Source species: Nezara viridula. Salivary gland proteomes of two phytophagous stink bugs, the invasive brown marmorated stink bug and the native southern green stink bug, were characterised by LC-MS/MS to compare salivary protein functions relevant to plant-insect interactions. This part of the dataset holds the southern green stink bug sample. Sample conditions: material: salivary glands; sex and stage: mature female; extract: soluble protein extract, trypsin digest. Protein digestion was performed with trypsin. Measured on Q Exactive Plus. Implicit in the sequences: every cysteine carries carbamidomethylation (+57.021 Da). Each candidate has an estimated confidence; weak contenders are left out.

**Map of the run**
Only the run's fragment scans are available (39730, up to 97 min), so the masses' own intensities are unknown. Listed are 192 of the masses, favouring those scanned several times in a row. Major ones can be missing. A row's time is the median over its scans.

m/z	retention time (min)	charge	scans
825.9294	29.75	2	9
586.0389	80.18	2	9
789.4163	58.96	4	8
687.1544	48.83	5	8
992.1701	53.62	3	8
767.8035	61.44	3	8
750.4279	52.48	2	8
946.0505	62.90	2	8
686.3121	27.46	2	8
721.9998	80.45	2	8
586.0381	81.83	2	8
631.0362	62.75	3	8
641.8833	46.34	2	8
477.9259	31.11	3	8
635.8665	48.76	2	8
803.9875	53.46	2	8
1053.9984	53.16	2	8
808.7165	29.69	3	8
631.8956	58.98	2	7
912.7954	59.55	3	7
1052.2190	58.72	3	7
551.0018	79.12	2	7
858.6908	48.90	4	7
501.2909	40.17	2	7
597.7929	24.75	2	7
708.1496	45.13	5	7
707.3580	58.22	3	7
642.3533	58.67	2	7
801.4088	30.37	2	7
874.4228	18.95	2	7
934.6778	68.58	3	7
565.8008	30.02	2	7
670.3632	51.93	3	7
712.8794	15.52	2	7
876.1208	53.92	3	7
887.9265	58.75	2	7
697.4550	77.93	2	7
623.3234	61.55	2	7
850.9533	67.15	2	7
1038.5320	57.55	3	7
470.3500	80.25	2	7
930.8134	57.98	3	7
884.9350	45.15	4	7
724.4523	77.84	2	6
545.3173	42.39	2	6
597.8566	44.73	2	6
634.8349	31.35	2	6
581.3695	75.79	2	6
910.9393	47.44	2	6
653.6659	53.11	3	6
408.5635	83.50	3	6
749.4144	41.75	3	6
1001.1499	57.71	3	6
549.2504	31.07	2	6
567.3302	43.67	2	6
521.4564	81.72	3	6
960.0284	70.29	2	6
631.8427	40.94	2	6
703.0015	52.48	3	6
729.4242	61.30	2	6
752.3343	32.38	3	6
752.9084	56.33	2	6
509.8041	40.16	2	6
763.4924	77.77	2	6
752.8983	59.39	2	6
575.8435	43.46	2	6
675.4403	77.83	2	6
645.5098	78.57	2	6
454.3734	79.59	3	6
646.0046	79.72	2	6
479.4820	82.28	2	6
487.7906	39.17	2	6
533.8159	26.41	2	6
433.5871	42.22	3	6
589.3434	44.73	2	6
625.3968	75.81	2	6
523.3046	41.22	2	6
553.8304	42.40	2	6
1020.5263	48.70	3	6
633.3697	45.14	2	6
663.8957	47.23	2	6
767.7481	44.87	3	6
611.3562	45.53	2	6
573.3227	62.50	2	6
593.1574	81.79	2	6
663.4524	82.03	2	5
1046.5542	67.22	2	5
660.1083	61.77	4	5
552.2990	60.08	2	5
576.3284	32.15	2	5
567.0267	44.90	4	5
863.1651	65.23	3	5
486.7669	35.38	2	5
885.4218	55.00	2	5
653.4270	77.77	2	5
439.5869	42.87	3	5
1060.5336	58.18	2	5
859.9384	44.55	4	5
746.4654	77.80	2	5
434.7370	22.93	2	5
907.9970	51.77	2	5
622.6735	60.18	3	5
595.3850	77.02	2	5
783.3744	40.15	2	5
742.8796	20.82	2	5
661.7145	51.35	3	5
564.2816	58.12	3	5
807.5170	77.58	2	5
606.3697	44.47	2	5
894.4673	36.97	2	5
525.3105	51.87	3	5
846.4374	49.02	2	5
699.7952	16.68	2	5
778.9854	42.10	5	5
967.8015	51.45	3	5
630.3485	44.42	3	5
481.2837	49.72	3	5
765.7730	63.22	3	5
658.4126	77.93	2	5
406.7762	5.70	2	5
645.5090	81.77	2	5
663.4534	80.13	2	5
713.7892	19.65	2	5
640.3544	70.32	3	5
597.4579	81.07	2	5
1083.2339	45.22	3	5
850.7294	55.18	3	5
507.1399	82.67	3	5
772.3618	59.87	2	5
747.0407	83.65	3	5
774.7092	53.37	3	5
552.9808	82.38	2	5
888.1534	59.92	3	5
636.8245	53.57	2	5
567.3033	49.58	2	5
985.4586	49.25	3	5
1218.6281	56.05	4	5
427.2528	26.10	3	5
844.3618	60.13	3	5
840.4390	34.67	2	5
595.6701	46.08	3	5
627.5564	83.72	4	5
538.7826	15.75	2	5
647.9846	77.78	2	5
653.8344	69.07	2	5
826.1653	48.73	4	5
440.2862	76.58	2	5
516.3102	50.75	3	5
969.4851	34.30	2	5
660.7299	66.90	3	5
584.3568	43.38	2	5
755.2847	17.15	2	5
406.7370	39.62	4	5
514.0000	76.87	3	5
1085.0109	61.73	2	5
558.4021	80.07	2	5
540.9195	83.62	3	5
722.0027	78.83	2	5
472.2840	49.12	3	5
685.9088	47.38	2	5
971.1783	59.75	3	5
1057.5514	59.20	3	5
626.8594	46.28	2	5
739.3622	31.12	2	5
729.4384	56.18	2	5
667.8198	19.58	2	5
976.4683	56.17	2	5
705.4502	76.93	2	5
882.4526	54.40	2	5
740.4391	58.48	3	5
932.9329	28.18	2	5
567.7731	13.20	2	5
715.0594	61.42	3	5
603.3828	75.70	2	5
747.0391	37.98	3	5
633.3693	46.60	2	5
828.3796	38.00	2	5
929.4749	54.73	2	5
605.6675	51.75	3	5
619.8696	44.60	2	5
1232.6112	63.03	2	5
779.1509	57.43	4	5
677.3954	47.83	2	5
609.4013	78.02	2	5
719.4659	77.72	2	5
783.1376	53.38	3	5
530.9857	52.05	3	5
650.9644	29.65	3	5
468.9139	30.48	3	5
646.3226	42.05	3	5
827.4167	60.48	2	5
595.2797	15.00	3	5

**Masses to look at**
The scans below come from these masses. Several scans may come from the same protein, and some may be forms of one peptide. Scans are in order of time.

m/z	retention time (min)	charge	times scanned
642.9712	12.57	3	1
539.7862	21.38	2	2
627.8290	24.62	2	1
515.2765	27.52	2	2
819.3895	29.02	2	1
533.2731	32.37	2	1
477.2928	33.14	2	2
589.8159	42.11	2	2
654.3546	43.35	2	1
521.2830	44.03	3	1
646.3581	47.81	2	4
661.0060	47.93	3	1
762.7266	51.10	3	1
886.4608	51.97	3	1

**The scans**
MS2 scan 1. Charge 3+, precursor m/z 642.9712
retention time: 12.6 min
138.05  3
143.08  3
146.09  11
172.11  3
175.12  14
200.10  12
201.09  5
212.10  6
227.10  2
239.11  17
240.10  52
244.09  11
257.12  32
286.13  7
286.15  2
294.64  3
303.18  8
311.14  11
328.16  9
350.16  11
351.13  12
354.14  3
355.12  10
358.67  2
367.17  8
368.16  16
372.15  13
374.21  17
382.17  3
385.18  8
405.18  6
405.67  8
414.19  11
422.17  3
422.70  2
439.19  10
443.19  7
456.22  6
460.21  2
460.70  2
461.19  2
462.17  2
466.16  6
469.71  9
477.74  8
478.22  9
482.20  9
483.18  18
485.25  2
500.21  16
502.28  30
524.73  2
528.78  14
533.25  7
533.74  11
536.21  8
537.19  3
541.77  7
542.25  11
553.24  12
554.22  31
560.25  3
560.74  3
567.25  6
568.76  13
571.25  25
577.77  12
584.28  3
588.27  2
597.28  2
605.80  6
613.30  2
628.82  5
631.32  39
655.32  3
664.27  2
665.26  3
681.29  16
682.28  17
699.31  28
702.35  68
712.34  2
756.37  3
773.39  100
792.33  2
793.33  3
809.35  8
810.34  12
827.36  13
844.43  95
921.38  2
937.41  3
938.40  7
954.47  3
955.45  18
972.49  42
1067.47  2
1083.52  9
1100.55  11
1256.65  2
Fragment ions: 773.39 -> y7+, 844.43 -> y8+, 702.35 -> y6+, 240.10 -> b2-NH3+, 972.49 -> y9+, 631.32 -> y5+, 257.12 -> b2+, 554.22 -> b5-NH3+, 502.28 -> y4+, 699.31 -> b6+, 571.25 -> b5+, 483.18 -> b4-NH3+, 955.45 -> y9-NH3+, 239.11 -> b2-H2O+, 374.21 -> y3+, 682.28 -> b6-NH3+, 500.21 -> b4+, 681.29 -> b6-H2O+, 175.12 -> y1+, 827.36 -> b7+, 372.15 -> b3+, 200.10 -> QA internal, 553.24 -> b5-H2O+, 810.34 -> b7-NH3+, 1100.55 -> y10+, 244.09 -> QD internal, 355.12 -> b3-NH3+, 482.20 -> b4-H2O+, 328.16 -> QAQ internal, 1083.52 -> y10-NH3+, 303.18 -> y2+, 477.74 -> y9-H2O++, 385.18 -> QQQ internal, 809.35 -> b7-H2O+, 938.40 -> b8-NH3+, 541.77 -> y10-H2O++, 443.19 -> QDQA internal, 456.22 -> QAQQ internal, 605.80 -> y11-H2O++, 201.09 -> AE internal, 937.41 -> b8-H2O+, 143.08 -> AA internal, 954.47 -> y9-H2O+, 756.37 -> y7-NH3+, 354.14 -> b3-H2O+, 172.11 -> QA-CO internal, 286.15 -> y2-NH3+, 613.30 -> y5-H2O+
Hits:
* QQDQAQQQQAAAEQAQR - 99%
From: PB1 domain-containing protein (NEZAVI_LOCUS13703, A0A9P0HPS4)

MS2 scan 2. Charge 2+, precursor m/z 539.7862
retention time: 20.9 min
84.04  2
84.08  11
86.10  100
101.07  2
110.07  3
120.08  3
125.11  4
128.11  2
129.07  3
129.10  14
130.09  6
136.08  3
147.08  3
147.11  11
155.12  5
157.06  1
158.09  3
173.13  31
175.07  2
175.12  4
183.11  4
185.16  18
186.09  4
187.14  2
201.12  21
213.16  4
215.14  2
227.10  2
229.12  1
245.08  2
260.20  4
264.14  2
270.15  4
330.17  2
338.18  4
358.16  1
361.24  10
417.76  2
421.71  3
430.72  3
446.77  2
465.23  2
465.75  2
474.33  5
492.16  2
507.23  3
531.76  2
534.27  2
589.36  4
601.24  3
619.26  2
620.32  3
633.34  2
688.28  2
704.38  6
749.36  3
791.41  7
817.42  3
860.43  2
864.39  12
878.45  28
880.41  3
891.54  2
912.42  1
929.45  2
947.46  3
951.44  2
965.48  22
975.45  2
Fragment ions: 86.10 -> immonium L/I, 173.13 -> a2+, 878.45 -> y8+, 965.48 -> y9+, 201.12 -> b2+, 129.10 -> y1-H2O+, 84.08 -> immonium K-NH3, 147.11 -> y1+, 361.24 -> y3+, 791.41 -> y7+, 704.38 -> y6+, 130.09 -> y1-NH3+, 474.33 -> y4+, 589.36 -> y5+, 183.11 -> b2-H2O+, 260.20 -> y2+, 270.15 -> b3-H2O+, 430.72 -> y8-H2O++, 147.08 -> SS-CO internal, 947.46 -> y9-H2O+, 175.07 -> SS internal, 330.17 -> DIT internal, 215.14 -> IT internal, 187.14 -> IT-CO internal, 860.43 -> y8-H2O+, 157.06 -> SS-H2O internal, 229.12 -> DI internal
Hits:
* LSSSDDITIK - 99%
From: PB1 domain-containing protein (NEZAVI_LOCUS13703, A0A9P0HPS4)

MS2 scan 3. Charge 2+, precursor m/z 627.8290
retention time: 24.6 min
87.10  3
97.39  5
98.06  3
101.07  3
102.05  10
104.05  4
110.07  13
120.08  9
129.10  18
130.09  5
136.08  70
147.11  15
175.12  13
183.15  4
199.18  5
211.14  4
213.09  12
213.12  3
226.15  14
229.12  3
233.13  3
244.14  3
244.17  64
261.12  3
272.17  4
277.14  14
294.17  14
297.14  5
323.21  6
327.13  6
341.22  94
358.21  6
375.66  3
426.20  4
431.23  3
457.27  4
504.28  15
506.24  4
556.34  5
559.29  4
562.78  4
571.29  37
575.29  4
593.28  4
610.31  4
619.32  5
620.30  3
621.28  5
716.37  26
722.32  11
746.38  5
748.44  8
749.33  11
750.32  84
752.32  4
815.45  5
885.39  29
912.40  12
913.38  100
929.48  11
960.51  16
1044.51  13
Fragment ions: 244.17 -> y2+, 571.29 -> y10++, 716.37 -> y6+, 129.10 -> y1-H2O+, 147.11 -> y1+, 226.15 -> y2-H2O+, 1044.51 -> y9+, 929.48 -> y8+, 358.21 -> y3+, 327.13 -> PDN internal, 619.32 -> precursor-NH3++, 130.09 -> y1-NH3+, 815.45 -> y7+, 556.34 -> y5+, 457.27 -> y4+, 211.14 -> b2+, 183.15 -> a2+, 426.20 -> PDNV internal
Hits:
* LPDNVCVVNPK - 99%
From: 40S ribosomal protein S3 (NEZAVI_LOCUS4029, A0A9P0GZE3)

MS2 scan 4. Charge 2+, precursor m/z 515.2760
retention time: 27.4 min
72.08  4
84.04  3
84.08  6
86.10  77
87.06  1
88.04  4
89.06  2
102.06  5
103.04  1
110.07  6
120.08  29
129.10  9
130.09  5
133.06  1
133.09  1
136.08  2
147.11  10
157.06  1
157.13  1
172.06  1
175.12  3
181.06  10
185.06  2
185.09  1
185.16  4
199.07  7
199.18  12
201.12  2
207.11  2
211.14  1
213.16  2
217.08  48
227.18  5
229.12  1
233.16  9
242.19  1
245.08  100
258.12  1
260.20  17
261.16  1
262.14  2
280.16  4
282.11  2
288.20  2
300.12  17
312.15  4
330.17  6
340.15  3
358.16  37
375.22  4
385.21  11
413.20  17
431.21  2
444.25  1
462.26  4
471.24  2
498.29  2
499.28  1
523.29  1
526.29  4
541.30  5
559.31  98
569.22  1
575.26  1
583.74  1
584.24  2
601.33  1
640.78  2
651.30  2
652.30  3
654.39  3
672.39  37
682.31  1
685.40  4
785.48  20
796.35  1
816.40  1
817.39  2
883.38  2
Fragment ions: 245.08 -> b2+, 559.31 -> y5+, 86.10 -> immonium L/I, 217.08 -> a2+, 358.16 -> b3+, 672.39 -> y6+, 785.48 -> y7+, 300.12 -> PSD internal, 260.20 -> y2+, 413.20 -> IPSD internal, 199.18 -> II-CO internal, 147.11 -> y1+, 129.10 -> y1-H2O+, 330.17 -> a3+, 84.08 -> immonium K-NH3, 227.18 -> II internal, 102.06 -> immonium E, 541.30 -> y5-H2O+, 130.09 -> y1-NH3+, 88.04 -> a1+, 462.26 -> y4+, 280.16 -> y5++, 375.22 -> y3+, 84.04 -> immonium E-H2O, 340.15 -> b3-H2O+, 282.11 -> PSD-H2O internal, 471.24 -> b4+, 201.12 -> DI-CO internal, 229.12 -> DI internal, 242.19 -> y2-H2O+, 444.25 -> y4-H2O+, 185.09 -> PS internal, 211.14 -> IP internal
Hits:
* DEIIPSDIK - 99%
From: 40S ribosomal protein S3 (NEZAVI_LOCUS4029, A0A9P0GZE3)

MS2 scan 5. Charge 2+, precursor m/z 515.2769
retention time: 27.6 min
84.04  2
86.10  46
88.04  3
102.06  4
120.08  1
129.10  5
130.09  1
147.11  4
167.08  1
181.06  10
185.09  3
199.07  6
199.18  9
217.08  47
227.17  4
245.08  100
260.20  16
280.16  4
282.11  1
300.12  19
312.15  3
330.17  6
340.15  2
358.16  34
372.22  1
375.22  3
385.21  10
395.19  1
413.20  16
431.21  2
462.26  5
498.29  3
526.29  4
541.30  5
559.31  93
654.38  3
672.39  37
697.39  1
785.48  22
The same precursor as scan 4 and at about the same time. The peaks in common include scan 4's y1+, y2+, y3+, y4+, y5+, y5++, y6+ and y7+.
Fragment ions: 245.08 -> b2+, 559.31 -> y5+, 217.08 -> a2+, 86.10 -> immonium L/I, 672.39 -> y6+, 358.16 -> b3+, 785.48 -> y7+, 300.12 -> PSD internal, 260.20 -> y2+, 413.20 -> IPSD internal, 199.18 -> II-CO internal, 330.17 -> a3+, 541.30 -> y5-H2O+, 129.10 -> y1-H2O+, 462.26 -> y4+, 280.16 -> y5++, 102.06 -> immonium E, 147.11 -> y1+, 227.17 -> II internal, 375.22 -> y3+, 88.04 -> a1+, 654.38 -> y6-H2O+, 185.09 -> PS internal, 84.04 -> immonium E-H2O, 340.15 -> b3-H2O+, 167.08 -> PS-H2O internal, 282.11 -> PSD-H2O internal, 130.09 -> y1-NH3+
Hits:
* DEIIPSDIK - 99%
From: 40S ribosomal protein S3 (NEZAVI_LOCUS4029, A0A9P0GZE3)

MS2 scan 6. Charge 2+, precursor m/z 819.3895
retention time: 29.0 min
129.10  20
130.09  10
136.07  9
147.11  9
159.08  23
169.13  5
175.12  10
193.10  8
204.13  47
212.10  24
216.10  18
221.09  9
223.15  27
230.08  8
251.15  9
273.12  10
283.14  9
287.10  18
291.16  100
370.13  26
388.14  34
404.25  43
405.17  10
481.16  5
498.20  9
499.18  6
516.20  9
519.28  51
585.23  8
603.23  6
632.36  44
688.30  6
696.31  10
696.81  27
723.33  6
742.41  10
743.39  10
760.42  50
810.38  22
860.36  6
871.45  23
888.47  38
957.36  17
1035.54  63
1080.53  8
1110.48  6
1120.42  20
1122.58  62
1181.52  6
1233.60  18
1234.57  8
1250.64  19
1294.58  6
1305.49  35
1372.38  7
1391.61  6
Fragment ions: 291.16 -> y3+, 1035.54 -> y9+, 1122.58 -> y10+, 519.28 -> y5+, 760.42 -> y7+, 204.13 -> y2+, 632.36 -> y6+, 404.25 -> y4+, 888.47 -> y8+, 388.14 -> b5+, 370.13 -> b5-H2O+, 871.45 -> y8-NH3+, 159.08 -> b2+, 810.38 -> precursor-H2O++, 129.10 -> y1-H2O+, 1250.64 -> y11+, 1233.60 -> y11-NH3+, 287.10 -> GGGD internal, 216.10 -> b3+, 743.39 -> y7-NH3+, 742.41 -> y7-H2O+, 273.12 -> b4+, 130.09 -> y1-NH3+, 147.11 -> y1+, 498.20 -> b6-H2O+, 516.20 -> b6+, 585.23 -> b7-H2O+, 230.08 -> GGD internal, 603.23 -> b7+, 860.36 -> b9-H2O+, 499.18 -> b6-NH3+
Hits:
* TGGGDQSFQQLDLSGK - 99%
From: PB1 domain-containing protein (NEZAVI_LOCUS13703, A0A9P0HPS4)

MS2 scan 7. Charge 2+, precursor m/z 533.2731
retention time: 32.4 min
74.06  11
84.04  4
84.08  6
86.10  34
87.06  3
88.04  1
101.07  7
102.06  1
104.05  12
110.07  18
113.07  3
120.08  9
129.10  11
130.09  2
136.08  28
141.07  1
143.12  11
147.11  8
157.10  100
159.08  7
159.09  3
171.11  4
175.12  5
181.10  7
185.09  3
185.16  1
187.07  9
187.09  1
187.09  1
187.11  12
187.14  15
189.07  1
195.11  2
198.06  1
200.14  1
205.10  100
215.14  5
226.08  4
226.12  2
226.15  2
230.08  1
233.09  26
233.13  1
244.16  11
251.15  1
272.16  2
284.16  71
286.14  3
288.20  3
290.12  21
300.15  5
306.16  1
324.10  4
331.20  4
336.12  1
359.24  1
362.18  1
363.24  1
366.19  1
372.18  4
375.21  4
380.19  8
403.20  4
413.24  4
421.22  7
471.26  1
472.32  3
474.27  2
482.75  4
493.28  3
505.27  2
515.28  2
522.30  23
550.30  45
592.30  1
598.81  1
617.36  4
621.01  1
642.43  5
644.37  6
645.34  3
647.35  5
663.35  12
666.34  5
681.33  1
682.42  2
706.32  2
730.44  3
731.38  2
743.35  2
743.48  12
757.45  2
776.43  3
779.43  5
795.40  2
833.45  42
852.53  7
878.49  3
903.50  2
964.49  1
Fragment ions: 205.10 -> a2+, 284.16 -> y3+, 833.45 -> y8+, 86.10 -> immonium L/I, 233.09 -> b2+, 290.12 -> b3+, 110.07 -> immonium H, 663.35 -> y6+, 187.11 -> y2+, 104.05 -> immonium M, 143.12 -> GI-CO internal, 74.06 -> a1+, 380.19 -> ELH internal, 421.22 -> y4+, 300.15 -> GIE internal, 403.20 -> b4+, 84.04 -> immonium E-H2O, 171.11 -> GI internal, 375.21 -> a4+, 413.24 -> GIEL internal, 482.75 -> y9++, 776.43 -> y7+, 493.28 -> IELH internal, 195.11 -> PP internal, 964.49 -> y9+, 102.06 -> immonium E, 189.07 -> MG internal, 251.15 -> LH internal, 362.18 -> ELH-H2O internal
Hits:
* TMGIELHPPA - 99%
From: 40S ribosomal protein S3 (NEZAVI_LOCUS4029, A0A9P0GZE3)

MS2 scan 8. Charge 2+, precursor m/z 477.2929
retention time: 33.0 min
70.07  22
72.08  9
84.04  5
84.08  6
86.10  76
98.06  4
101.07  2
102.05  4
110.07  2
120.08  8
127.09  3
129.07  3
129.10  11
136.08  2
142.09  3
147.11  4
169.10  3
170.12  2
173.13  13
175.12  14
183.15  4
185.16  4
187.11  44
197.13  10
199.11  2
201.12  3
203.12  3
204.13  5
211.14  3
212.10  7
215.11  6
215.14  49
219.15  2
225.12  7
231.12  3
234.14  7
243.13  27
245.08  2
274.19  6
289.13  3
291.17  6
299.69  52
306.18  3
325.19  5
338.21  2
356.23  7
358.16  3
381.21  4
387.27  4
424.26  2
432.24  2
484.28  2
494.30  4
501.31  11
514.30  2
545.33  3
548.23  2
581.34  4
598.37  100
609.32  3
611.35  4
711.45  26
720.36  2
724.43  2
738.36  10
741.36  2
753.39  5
Fragment ions: no ion series assigned
Hits: not identified

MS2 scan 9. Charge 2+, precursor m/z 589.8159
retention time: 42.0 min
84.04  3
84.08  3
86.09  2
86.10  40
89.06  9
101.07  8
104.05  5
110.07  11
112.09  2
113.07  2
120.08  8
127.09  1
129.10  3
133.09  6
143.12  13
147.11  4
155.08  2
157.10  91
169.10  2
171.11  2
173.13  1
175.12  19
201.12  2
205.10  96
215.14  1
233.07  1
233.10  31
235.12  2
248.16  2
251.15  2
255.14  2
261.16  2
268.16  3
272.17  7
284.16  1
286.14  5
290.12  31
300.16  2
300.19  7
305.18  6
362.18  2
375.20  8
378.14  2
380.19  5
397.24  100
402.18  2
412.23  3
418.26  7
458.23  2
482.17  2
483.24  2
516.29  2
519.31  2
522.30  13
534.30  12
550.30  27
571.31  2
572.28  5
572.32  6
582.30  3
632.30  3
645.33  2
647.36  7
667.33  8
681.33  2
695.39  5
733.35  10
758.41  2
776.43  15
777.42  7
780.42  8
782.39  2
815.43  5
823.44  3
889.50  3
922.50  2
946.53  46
Relative to scan 7, the neutral mass is about 113.09 Da heavier. The peaks in common include scan 7's b2+ and b3+. Moved by the same mass: scan 7's y2+ to 300.19 (y3+ here), y3+ to 397.24 (y4+ here), y4+ to 534.30 (y5+ here), y6+ to 776.43 (y7+ here), y8+ to 946.53 (y9+ here).
Fragment ions: 397.24 -> y4+, 205.10 -> a2+, 946.53 -> y9+, 86.10 -> immonium L/I, 233.10 -> b2+, 290.12 -> b3+, 776.43 -> y7+, 143.12 -> GI-CO internal, 534.30 -> y5+, 110.07 -> immonium H, 300.19 -> y3+, 380.19 -> ELH internal, 104.05 -> immonium M, 84.04 -> immonium E-H2O, 171.11 -> GI internal, 758.41 -> y7-H2O+, 169.10 -> PA internal, 645.33 -> b6+, 782.39 -> b7+, 251.15 -> LH internal, 235.12 -> HP internal, 300.16 -> GIE internal, 362.18 -> ELH-H2O internal
Hits:
* TMGIELHPPAI - 99%
From: 40S ribosomal protein S3 (NEZAVI_LOCUS4029, A0A9P0GZE3)

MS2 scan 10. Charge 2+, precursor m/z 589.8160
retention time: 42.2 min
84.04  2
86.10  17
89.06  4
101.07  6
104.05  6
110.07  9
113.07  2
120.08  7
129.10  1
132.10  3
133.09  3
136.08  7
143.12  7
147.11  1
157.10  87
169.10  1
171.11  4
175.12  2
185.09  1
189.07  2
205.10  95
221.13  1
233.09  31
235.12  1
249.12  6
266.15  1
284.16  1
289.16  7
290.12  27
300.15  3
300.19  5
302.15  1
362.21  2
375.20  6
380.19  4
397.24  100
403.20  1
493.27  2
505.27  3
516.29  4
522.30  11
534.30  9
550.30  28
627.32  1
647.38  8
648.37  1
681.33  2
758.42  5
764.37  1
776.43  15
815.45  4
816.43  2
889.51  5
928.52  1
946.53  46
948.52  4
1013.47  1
The same precursor as scan 9 and at about the same time. The peaks in common include scan 9's b2+, b3+, y3+, y4+, y5+, y7+ and y9+.
Fragment ions: 397.24 -> y4+, 205.10 -> a2+, 946.53 -> y9+, 233.09 -> b2+, 290.12 -> b3+, 86.10 -> immonium L/I, 776.43 -> y7+, 110.07 -> immonium H, 534.30 -> y5+, 143.12 -> GI-CO internal, 104.05 -> immonium M, 375.20 -> a4+, 300.19 -> y3+, 758.42 -> y7-H2O+, 889.51 -> y8+, 380.19 -> ELH internal, 171.11 -> GI internal, 132.10 -> y1+, 300.15 -> GIE internal, 84.04 -> immonium E-H2O, 189.07 -> MG internal, 493.27 -> IELH internal, 403.20 -> b4+, 169.10 -> PA internal, 266.15 -> PPA internal, 627.32 -> b6-H2O+, 764.37 -> b7-H2O+, 235.12 -> HP internal, 302.15 -> MGI internal, 928.52 -> y9-H2O+
Hits:
* TMGIELHPPAI - 99%
From: 40S ribosomal protein S3 (NEZAVI_LOCUS4029, A0A9P0GZE3)

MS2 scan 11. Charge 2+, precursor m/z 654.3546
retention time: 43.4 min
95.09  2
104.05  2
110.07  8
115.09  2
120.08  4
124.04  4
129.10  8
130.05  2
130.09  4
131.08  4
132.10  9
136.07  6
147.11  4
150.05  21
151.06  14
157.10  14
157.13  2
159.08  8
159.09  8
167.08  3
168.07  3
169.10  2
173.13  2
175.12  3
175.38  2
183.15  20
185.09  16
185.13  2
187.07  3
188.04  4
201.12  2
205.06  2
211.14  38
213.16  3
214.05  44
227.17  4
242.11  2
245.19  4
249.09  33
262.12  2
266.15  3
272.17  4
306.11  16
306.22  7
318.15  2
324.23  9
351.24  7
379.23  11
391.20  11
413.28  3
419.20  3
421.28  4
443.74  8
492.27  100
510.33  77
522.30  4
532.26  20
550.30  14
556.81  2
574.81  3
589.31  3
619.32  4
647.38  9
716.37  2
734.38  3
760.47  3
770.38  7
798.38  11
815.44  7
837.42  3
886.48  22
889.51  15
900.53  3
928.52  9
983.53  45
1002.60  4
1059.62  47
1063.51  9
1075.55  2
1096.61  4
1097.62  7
Fragment ions: 510.33 -> y5+, 1059.62 -> y10+, 249.09 -> b2+, 532.26 -> b10++, 185.09 -> b2-CH4SO+, 306.11 -> b3+, 889.51 -> y8+, 391.20 -> a4+, 798.38 -> b7+, 379.23 -> PPAI internal, 1063.51 -> b10+, 132.10 -> y1+, 110.07 -> immonium H, 245.19 -> y2+, 227.17 -> y2-H2O+, 1002.60 -> y9+, 266.15 -> PPA internal, 419.20 -> b4+, 734.38 -> b7-CH4SO+, 760.47 -> y7+, 413.28 -> y4+, 318.15 -> M(ox)GI internal, 104.05 -> immonium M, 242.11 -> b3-CH4SO+
Hits:
* TM(ox)GIELHPPAII - 99%
From: 40S ribosomal protein S3 (NEZAVI_LOCUS4029, A0A9P0GZE3)
Looks chimeric with: LPLPPGIGGGMGLK (2+), giving 147.11 -> y1+, 211.14 -> b2+, 324.23 -> b3+, 421.28 -> b4+, 619.32 -> y7+, 886.48 -> y10+, 983.53 -> y11+, 1096.61 -> y12+

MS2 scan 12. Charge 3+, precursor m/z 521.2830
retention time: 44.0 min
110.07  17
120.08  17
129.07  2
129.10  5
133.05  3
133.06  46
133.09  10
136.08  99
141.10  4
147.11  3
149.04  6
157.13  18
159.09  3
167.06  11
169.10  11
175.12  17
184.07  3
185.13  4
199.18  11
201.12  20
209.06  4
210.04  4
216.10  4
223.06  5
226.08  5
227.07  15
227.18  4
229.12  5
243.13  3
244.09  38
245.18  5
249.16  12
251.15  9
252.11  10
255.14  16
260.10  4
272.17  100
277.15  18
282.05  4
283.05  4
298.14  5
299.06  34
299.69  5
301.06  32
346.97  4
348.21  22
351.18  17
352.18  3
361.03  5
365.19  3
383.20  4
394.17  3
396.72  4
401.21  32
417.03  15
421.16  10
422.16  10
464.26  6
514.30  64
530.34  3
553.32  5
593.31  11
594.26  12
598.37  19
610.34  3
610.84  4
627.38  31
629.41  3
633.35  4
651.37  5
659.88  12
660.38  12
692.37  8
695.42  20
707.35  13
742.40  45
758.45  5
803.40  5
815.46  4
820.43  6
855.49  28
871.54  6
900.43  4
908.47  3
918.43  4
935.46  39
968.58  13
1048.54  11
Fragment ions: 272.17 -> y2+, 514.30 -> y4+, 742.40 -> y6+, 935.46 -> b8+, 244.09 -> b2+, 401.21 -> y3+, 627.38 -> y5+, 855.49 -> y7+, 201.12 -> LD-CO internal, 110.07 -> immonium H, 351.18 -> VNH internal, 175.12 -> y1+, 255.14 -> y2-NH3+, 227.07 -> b2-NH3+, 707.35 -> b6+, 968.58 -> y8+, 594.26 -> b5+, 660.38 -> y11++ M+1, 659.88 -> y11++, 1048.54 -> b9+, 199.18 -> LL-CO internal, 252.11 -> NH internal, 251.15 -> HL internal, 820.43 -> b7+, 464.26 -> VNHL internal, 553.32 -> y9++, 803.40 -> b7-NH3+, 229.12 -> LD internal, 226.08 -> b2-H2O+, 651.37 -> y11-NH3++, 383.20 -> y3-H2O+, 610.84 -> y10++ M+1, 216.10 -> a2+, 227.18 -> LL internal, 918.43 -> b8-NH3+, 243.13 -> IE internal, 610.34 -> y10++, 365.19 -> NHL internal
Hits:
* DQVNHLLDIIEPR - 99%
From: PB1 domain-containing protein (NEZAVI_LOCUS13703, A0A9P0HPS4)

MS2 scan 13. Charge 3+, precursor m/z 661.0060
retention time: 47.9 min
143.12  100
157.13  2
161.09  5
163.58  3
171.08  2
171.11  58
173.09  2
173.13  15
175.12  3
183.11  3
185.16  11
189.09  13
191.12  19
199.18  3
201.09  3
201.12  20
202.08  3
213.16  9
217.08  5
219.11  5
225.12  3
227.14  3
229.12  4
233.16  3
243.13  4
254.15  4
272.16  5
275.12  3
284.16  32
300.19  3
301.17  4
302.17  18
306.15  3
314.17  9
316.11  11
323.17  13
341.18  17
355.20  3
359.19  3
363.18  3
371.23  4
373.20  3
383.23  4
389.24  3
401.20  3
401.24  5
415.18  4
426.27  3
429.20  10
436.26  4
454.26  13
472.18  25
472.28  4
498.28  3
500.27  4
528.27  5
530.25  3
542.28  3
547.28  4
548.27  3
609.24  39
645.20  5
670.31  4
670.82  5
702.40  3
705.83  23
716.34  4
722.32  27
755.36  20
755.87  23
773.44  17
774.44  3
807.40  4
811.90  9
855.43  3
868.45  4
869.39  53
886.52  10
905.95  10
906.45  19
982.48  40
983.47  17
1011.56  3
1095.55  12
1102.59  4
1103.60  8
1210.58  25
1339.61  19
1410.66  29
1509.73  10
Fragment ions: 143.12 -> a2+, 171.11 -> b2+, 869.39 -> y8+, 982.48 -> y9+, 609.24 -> y6+, 284.16 -> TSI-H2O internal, 1410.66 -> y13+, 722.32 -> y7+, 472.18 -> y5+, 1210.58 -> y11+, 705.83 -> y13++, 755.87 -> y14++ M+1, 201.12 -> VT internal, 755.36 -> y14++, 1339.61 -> y12+, 906.45 -> y17++ M+1, 302.17 -> TSI internal, 341.18 -> b4-H2O+, 173.13 -> VT-CO internal, 189.09 -> TS internal, 454.26 -> b5-H2O+, 1095.55 -> y10+, 185.16 -> IV-CO internal, 316.11 -> AED internal, 1509.73 -> y14+, 905.95 -> y17++, 429.20 -> AEDI internal, 213.16 -> IV internal, 811.90 -> y15++, 670.82 -> y12++ M+1, 272.16 -> b3+, 161.09 -> TS-CO internal, 415.18 -> VAED internal, 229.12 -> DI internal, 254.15 -> b3-H2O+, 371.23 -> SIVA internal, 868.45 -> b9-H2O+, 670.31 -> y12++, 472.28 -> b5+, 201.09 -> AE internal, 855.43 -> y16++, 275.12 -> HH internal, 359.19 -> b4+, 202.08 -> y3-H2O+, 183.11 -> VT-H2O internal, 173.09 -> AE-CO internal, 171.08 -> TS-H2O internal
Hits:
* AVTSIVAEDIIFLHHDGSG - 99%
From: Single-stranded DNA-binding protein, mitochondrial (NEZAVI_LOCUS7550, A0A9P0H9A6)
Looks chimeric with: AFSELAEAILEK (2+), giving 219.11 -> b2+, 389.24 -> y3+, 702.40 -> y6+, 773.44 -> y7+, 886.52 -> y8+, 1102.59 -> y10+

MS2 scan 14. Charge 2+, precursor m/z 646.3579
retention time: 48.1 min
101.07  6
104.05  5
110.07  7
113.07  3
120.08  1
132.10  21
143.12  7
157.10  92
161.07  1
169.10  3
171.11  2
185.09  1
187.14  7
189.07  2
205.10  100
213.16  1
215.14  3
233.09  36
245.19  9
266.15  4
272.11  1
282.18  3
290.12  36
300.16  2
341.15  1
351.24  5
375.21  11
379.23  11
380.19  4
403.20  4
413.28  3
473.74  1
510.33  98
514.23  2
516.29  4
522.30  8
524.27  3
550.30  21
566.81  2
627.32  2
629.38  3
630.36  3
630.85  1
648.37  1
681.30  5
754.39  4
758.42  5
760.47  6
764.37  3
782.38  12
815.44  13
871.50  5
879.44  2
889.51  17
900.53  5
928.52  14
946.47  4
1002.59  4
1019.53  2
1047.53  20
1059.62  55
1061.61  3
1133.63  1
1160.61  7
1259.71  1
Compared with scan 11, this peptide measures about 15.99 Da lighter. The peaks in common include that scan's y1+, y2+, y4+, y5+, y7+, y8+, y9+ and y10+. Moved by the same mass: that scan's b2+ to 233.09, b3+ to 290.12, b4+ to 403.20, b7+ to 782.38, b10+ to 1047.53.
Fragment ions: 205.10 -> a2+, 510.33 -> y5+, 1059.62 -> y10+, 233.09 -> b2+, 290.12 -> b3+, 132.10 -> y1+, 1047.53 -> b10+, 889.51 -> y8+, 782.38 -> b7+, 379.23 -> PPAI internal, 375.21 -> a4+, 245.19 -> y2+, 110.07 -> immonium H, 1160.61 -> b11+, 143.12 -> GI-CO internal, 760.47 -> y7+, 871.50 -> y8-H2O+, 104.05 -> immonium M, 1002.59 -> y9+, 266.15 -> PPA internal, 754.39 -> a7+, 403.20 -> b4+, 380.19 -> ELH internal, 413.28 -> y4+, 282.18 -> PAI internal, 524.27 -> b10++, 169.10 -> PA internal, 764.37 -> b7-H2O+, 627.32 -> b6-H2O+, 189.07 -> MG internal, 879.44 -> b8+, 300.16 -> GIE internal, 1019.53 -> a10+, 171.11 -> GI internal, 514.23 -> b5-H2O+, 272.11 -> b3-H2O+, 161.07 -> MG-CO internal
Hits:
* TMGIELHPPAII - 99%
From: 40S ribosomal protein S3 (NEZAVI_LOCUS4029, A0A9P0GZE3)

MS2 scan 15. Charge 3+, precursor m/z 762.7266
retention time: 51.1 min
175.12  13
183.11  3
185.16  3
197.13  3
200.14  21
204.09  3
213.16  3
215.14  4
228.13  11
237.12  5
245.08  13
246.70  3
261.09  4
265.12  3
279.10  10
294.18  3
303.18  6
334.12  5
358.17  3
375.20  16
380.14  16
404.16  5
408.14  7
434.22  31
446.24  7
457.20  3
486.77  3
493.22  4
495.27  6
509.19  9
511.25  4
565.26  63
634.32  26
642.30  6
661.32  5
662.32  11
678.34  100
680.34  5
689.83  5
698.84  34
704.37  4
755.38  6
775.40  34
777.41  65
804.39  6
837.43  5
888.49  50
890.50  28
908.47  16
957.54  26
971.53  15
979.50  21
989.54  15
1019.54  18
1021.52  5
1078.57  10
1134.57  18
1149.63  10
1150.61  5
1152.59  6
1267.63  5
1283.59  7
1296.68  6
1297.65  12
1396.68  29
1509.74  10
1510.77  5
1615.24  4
Fragment ions: 678.34 -> y5+, 777.41 -> y6+, 565.26 -> y4+, 888.49 -> b8+, 698.84 -> b12++, 775.40 -> b7+, 434.22 -> y3+, 1396.68 -> b12+, 890.50 -> y7+, 634.32 -> b11++, 1019.54 -> y8+, 1134.57 -> y9+, 380.14 -> TYD internal, 989.54 -> b9+, 971.53 -> b9-H2O+, 175.12 -> y1+, 245.08 -> DE internal, 662.32 -> PIHNEA internal, 279.10 -> YD internal, 1509.74 -> b13+, 509.19 -> TYDE internal, 408.14 -> YDE internal, 303.18 -> y2+, 495.27 -> b9++, 755.38 -> b13++, 237.12 -> TY-CO internal, 1267.63 -> b11+, 689.83 -> b12-H2O++, 661.32 -> y5-NH3+, 704.37 -> b6+, 215.14 -> IT internal, 197.13 -> IT-H2O internal, 185.16 -> LV-CO internal, 265.12 -> TY internal, 213.16 -> LV internal
Hits:
* IPIHNEAITYDELVLMMQR - 99%
From: PB1 domain-containing protein (NEZAVI_LOCUS13703, A0A9P0HPS4)
Looks chimeric with: NLFAVAAVTDVEFK (2+), giving 228.13 -> b2+, 294.18 -> y2+, 375.20 -> b3+, 446.24 -> b4+, 837.43 -> y7+, 908.47 -> y8+, 979.50 -> y9+, 1296.68 -> y12+

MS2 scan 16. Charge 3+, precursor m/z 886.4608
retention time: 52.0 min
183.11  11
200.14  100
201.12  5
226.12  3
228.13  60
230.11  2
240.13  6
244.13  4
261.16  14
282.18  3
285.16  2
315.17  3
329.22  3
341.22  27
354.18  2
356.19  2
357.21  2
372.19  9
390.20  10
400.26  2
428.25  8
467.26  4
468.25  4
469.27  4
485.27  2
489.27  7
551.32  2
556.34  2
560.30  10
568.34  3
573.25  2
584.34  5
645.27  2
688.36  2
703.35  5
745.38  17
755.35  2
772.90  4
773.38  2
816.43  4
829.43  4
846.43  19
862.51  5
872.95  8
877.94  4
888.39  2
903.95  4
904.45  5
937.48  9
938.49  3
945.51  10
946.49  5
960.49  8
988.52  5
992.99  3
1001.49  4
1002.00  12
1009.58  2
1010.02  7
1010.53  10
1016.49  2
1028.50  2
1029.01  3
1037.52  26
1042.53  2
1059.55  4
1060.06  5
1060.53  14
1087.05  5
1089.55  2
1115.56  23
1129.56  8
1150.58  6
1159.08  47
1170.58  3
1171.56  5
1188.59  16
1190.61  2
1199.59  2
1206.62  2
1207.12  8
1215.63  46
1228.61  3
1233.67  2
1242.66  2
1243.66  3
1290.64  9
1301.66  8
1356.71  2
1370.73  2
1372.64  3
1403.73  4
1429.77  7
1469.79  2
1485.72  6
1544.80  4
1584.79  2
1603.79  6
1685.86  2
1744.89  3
Fragment ions: no ion series assigned
Hits: no peptide assigned

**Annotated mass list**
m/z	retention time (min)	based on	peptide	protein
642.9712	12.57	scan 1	QQDQAQQQQAAAEQAQR	PB1 domain-containing protein (A0A9P0HPS4)
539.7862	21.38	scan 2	LSSSDDITIK	PB1 domain-containing protein (A0A9P0HPS4)
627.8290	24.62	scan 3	LPDNVCVVNPK	40S ribosomal protein S3 (A0A9P0GZE3)
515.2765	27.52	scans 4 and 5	DEIIPSDIK	40S ribosomal protein S3 (A0A9P0GZE3)
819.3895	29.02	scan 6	TGGGDQSFQQLDLSGK	PB1 domain-containing protein (A0A9P0HPS4)
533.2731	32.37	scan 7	TMGIELHPPA	40S ribosomal protein S3 (A0A9P0GZE3)
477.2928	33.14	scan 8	not assigned	-
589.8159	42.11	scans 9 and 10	TMGIELHPPAI	40S ribosomal protein S3 (A0A9P0GZE3)
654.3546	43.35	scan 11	TM(ox)GIELHPPAII	40S ribosomal protein S3 (A0A9P0GZE3)
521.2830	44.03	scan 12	DQVNHLLDIIEPR	PB1 domain-containing protein (A0A9P0HPS4)
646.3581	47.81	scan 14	TMGIELHPPAII	40S ribosomal protein S3 (A0A9P0GZE3)
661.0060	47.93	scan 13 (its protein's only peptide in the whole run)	AVTSIVAEDIIFLHHDGSG	Single-stranded DNA-binding protein, mitochondrial (A0A9P0H9A6) (rests on one peptide)
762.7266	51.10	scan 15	IPIHNEAITYDELVLMMQR	PB1 domain-containing protein (A0A9P0HPS4)
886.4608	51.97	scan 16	not assigned	-

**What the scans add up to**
- Scans 1, 2, 6, 12 and 15: 5 peptides of PB1 domain-containing protein (NEZAVI_LOCUS13703, A0A9P0HPS4). These scans cover residues 414-429, 443-461, 467-476, 534-546 and 652-668 of its 790 residues.
- Scans 3, 4, 5, 7, 9, 10, 11 and 14: 5 peptides of 40S ribosomal protein S3 (NEZAVI_LOCUS4029, A0A9P0GZE3). These scans cover residues 206-237 of its 237 residues.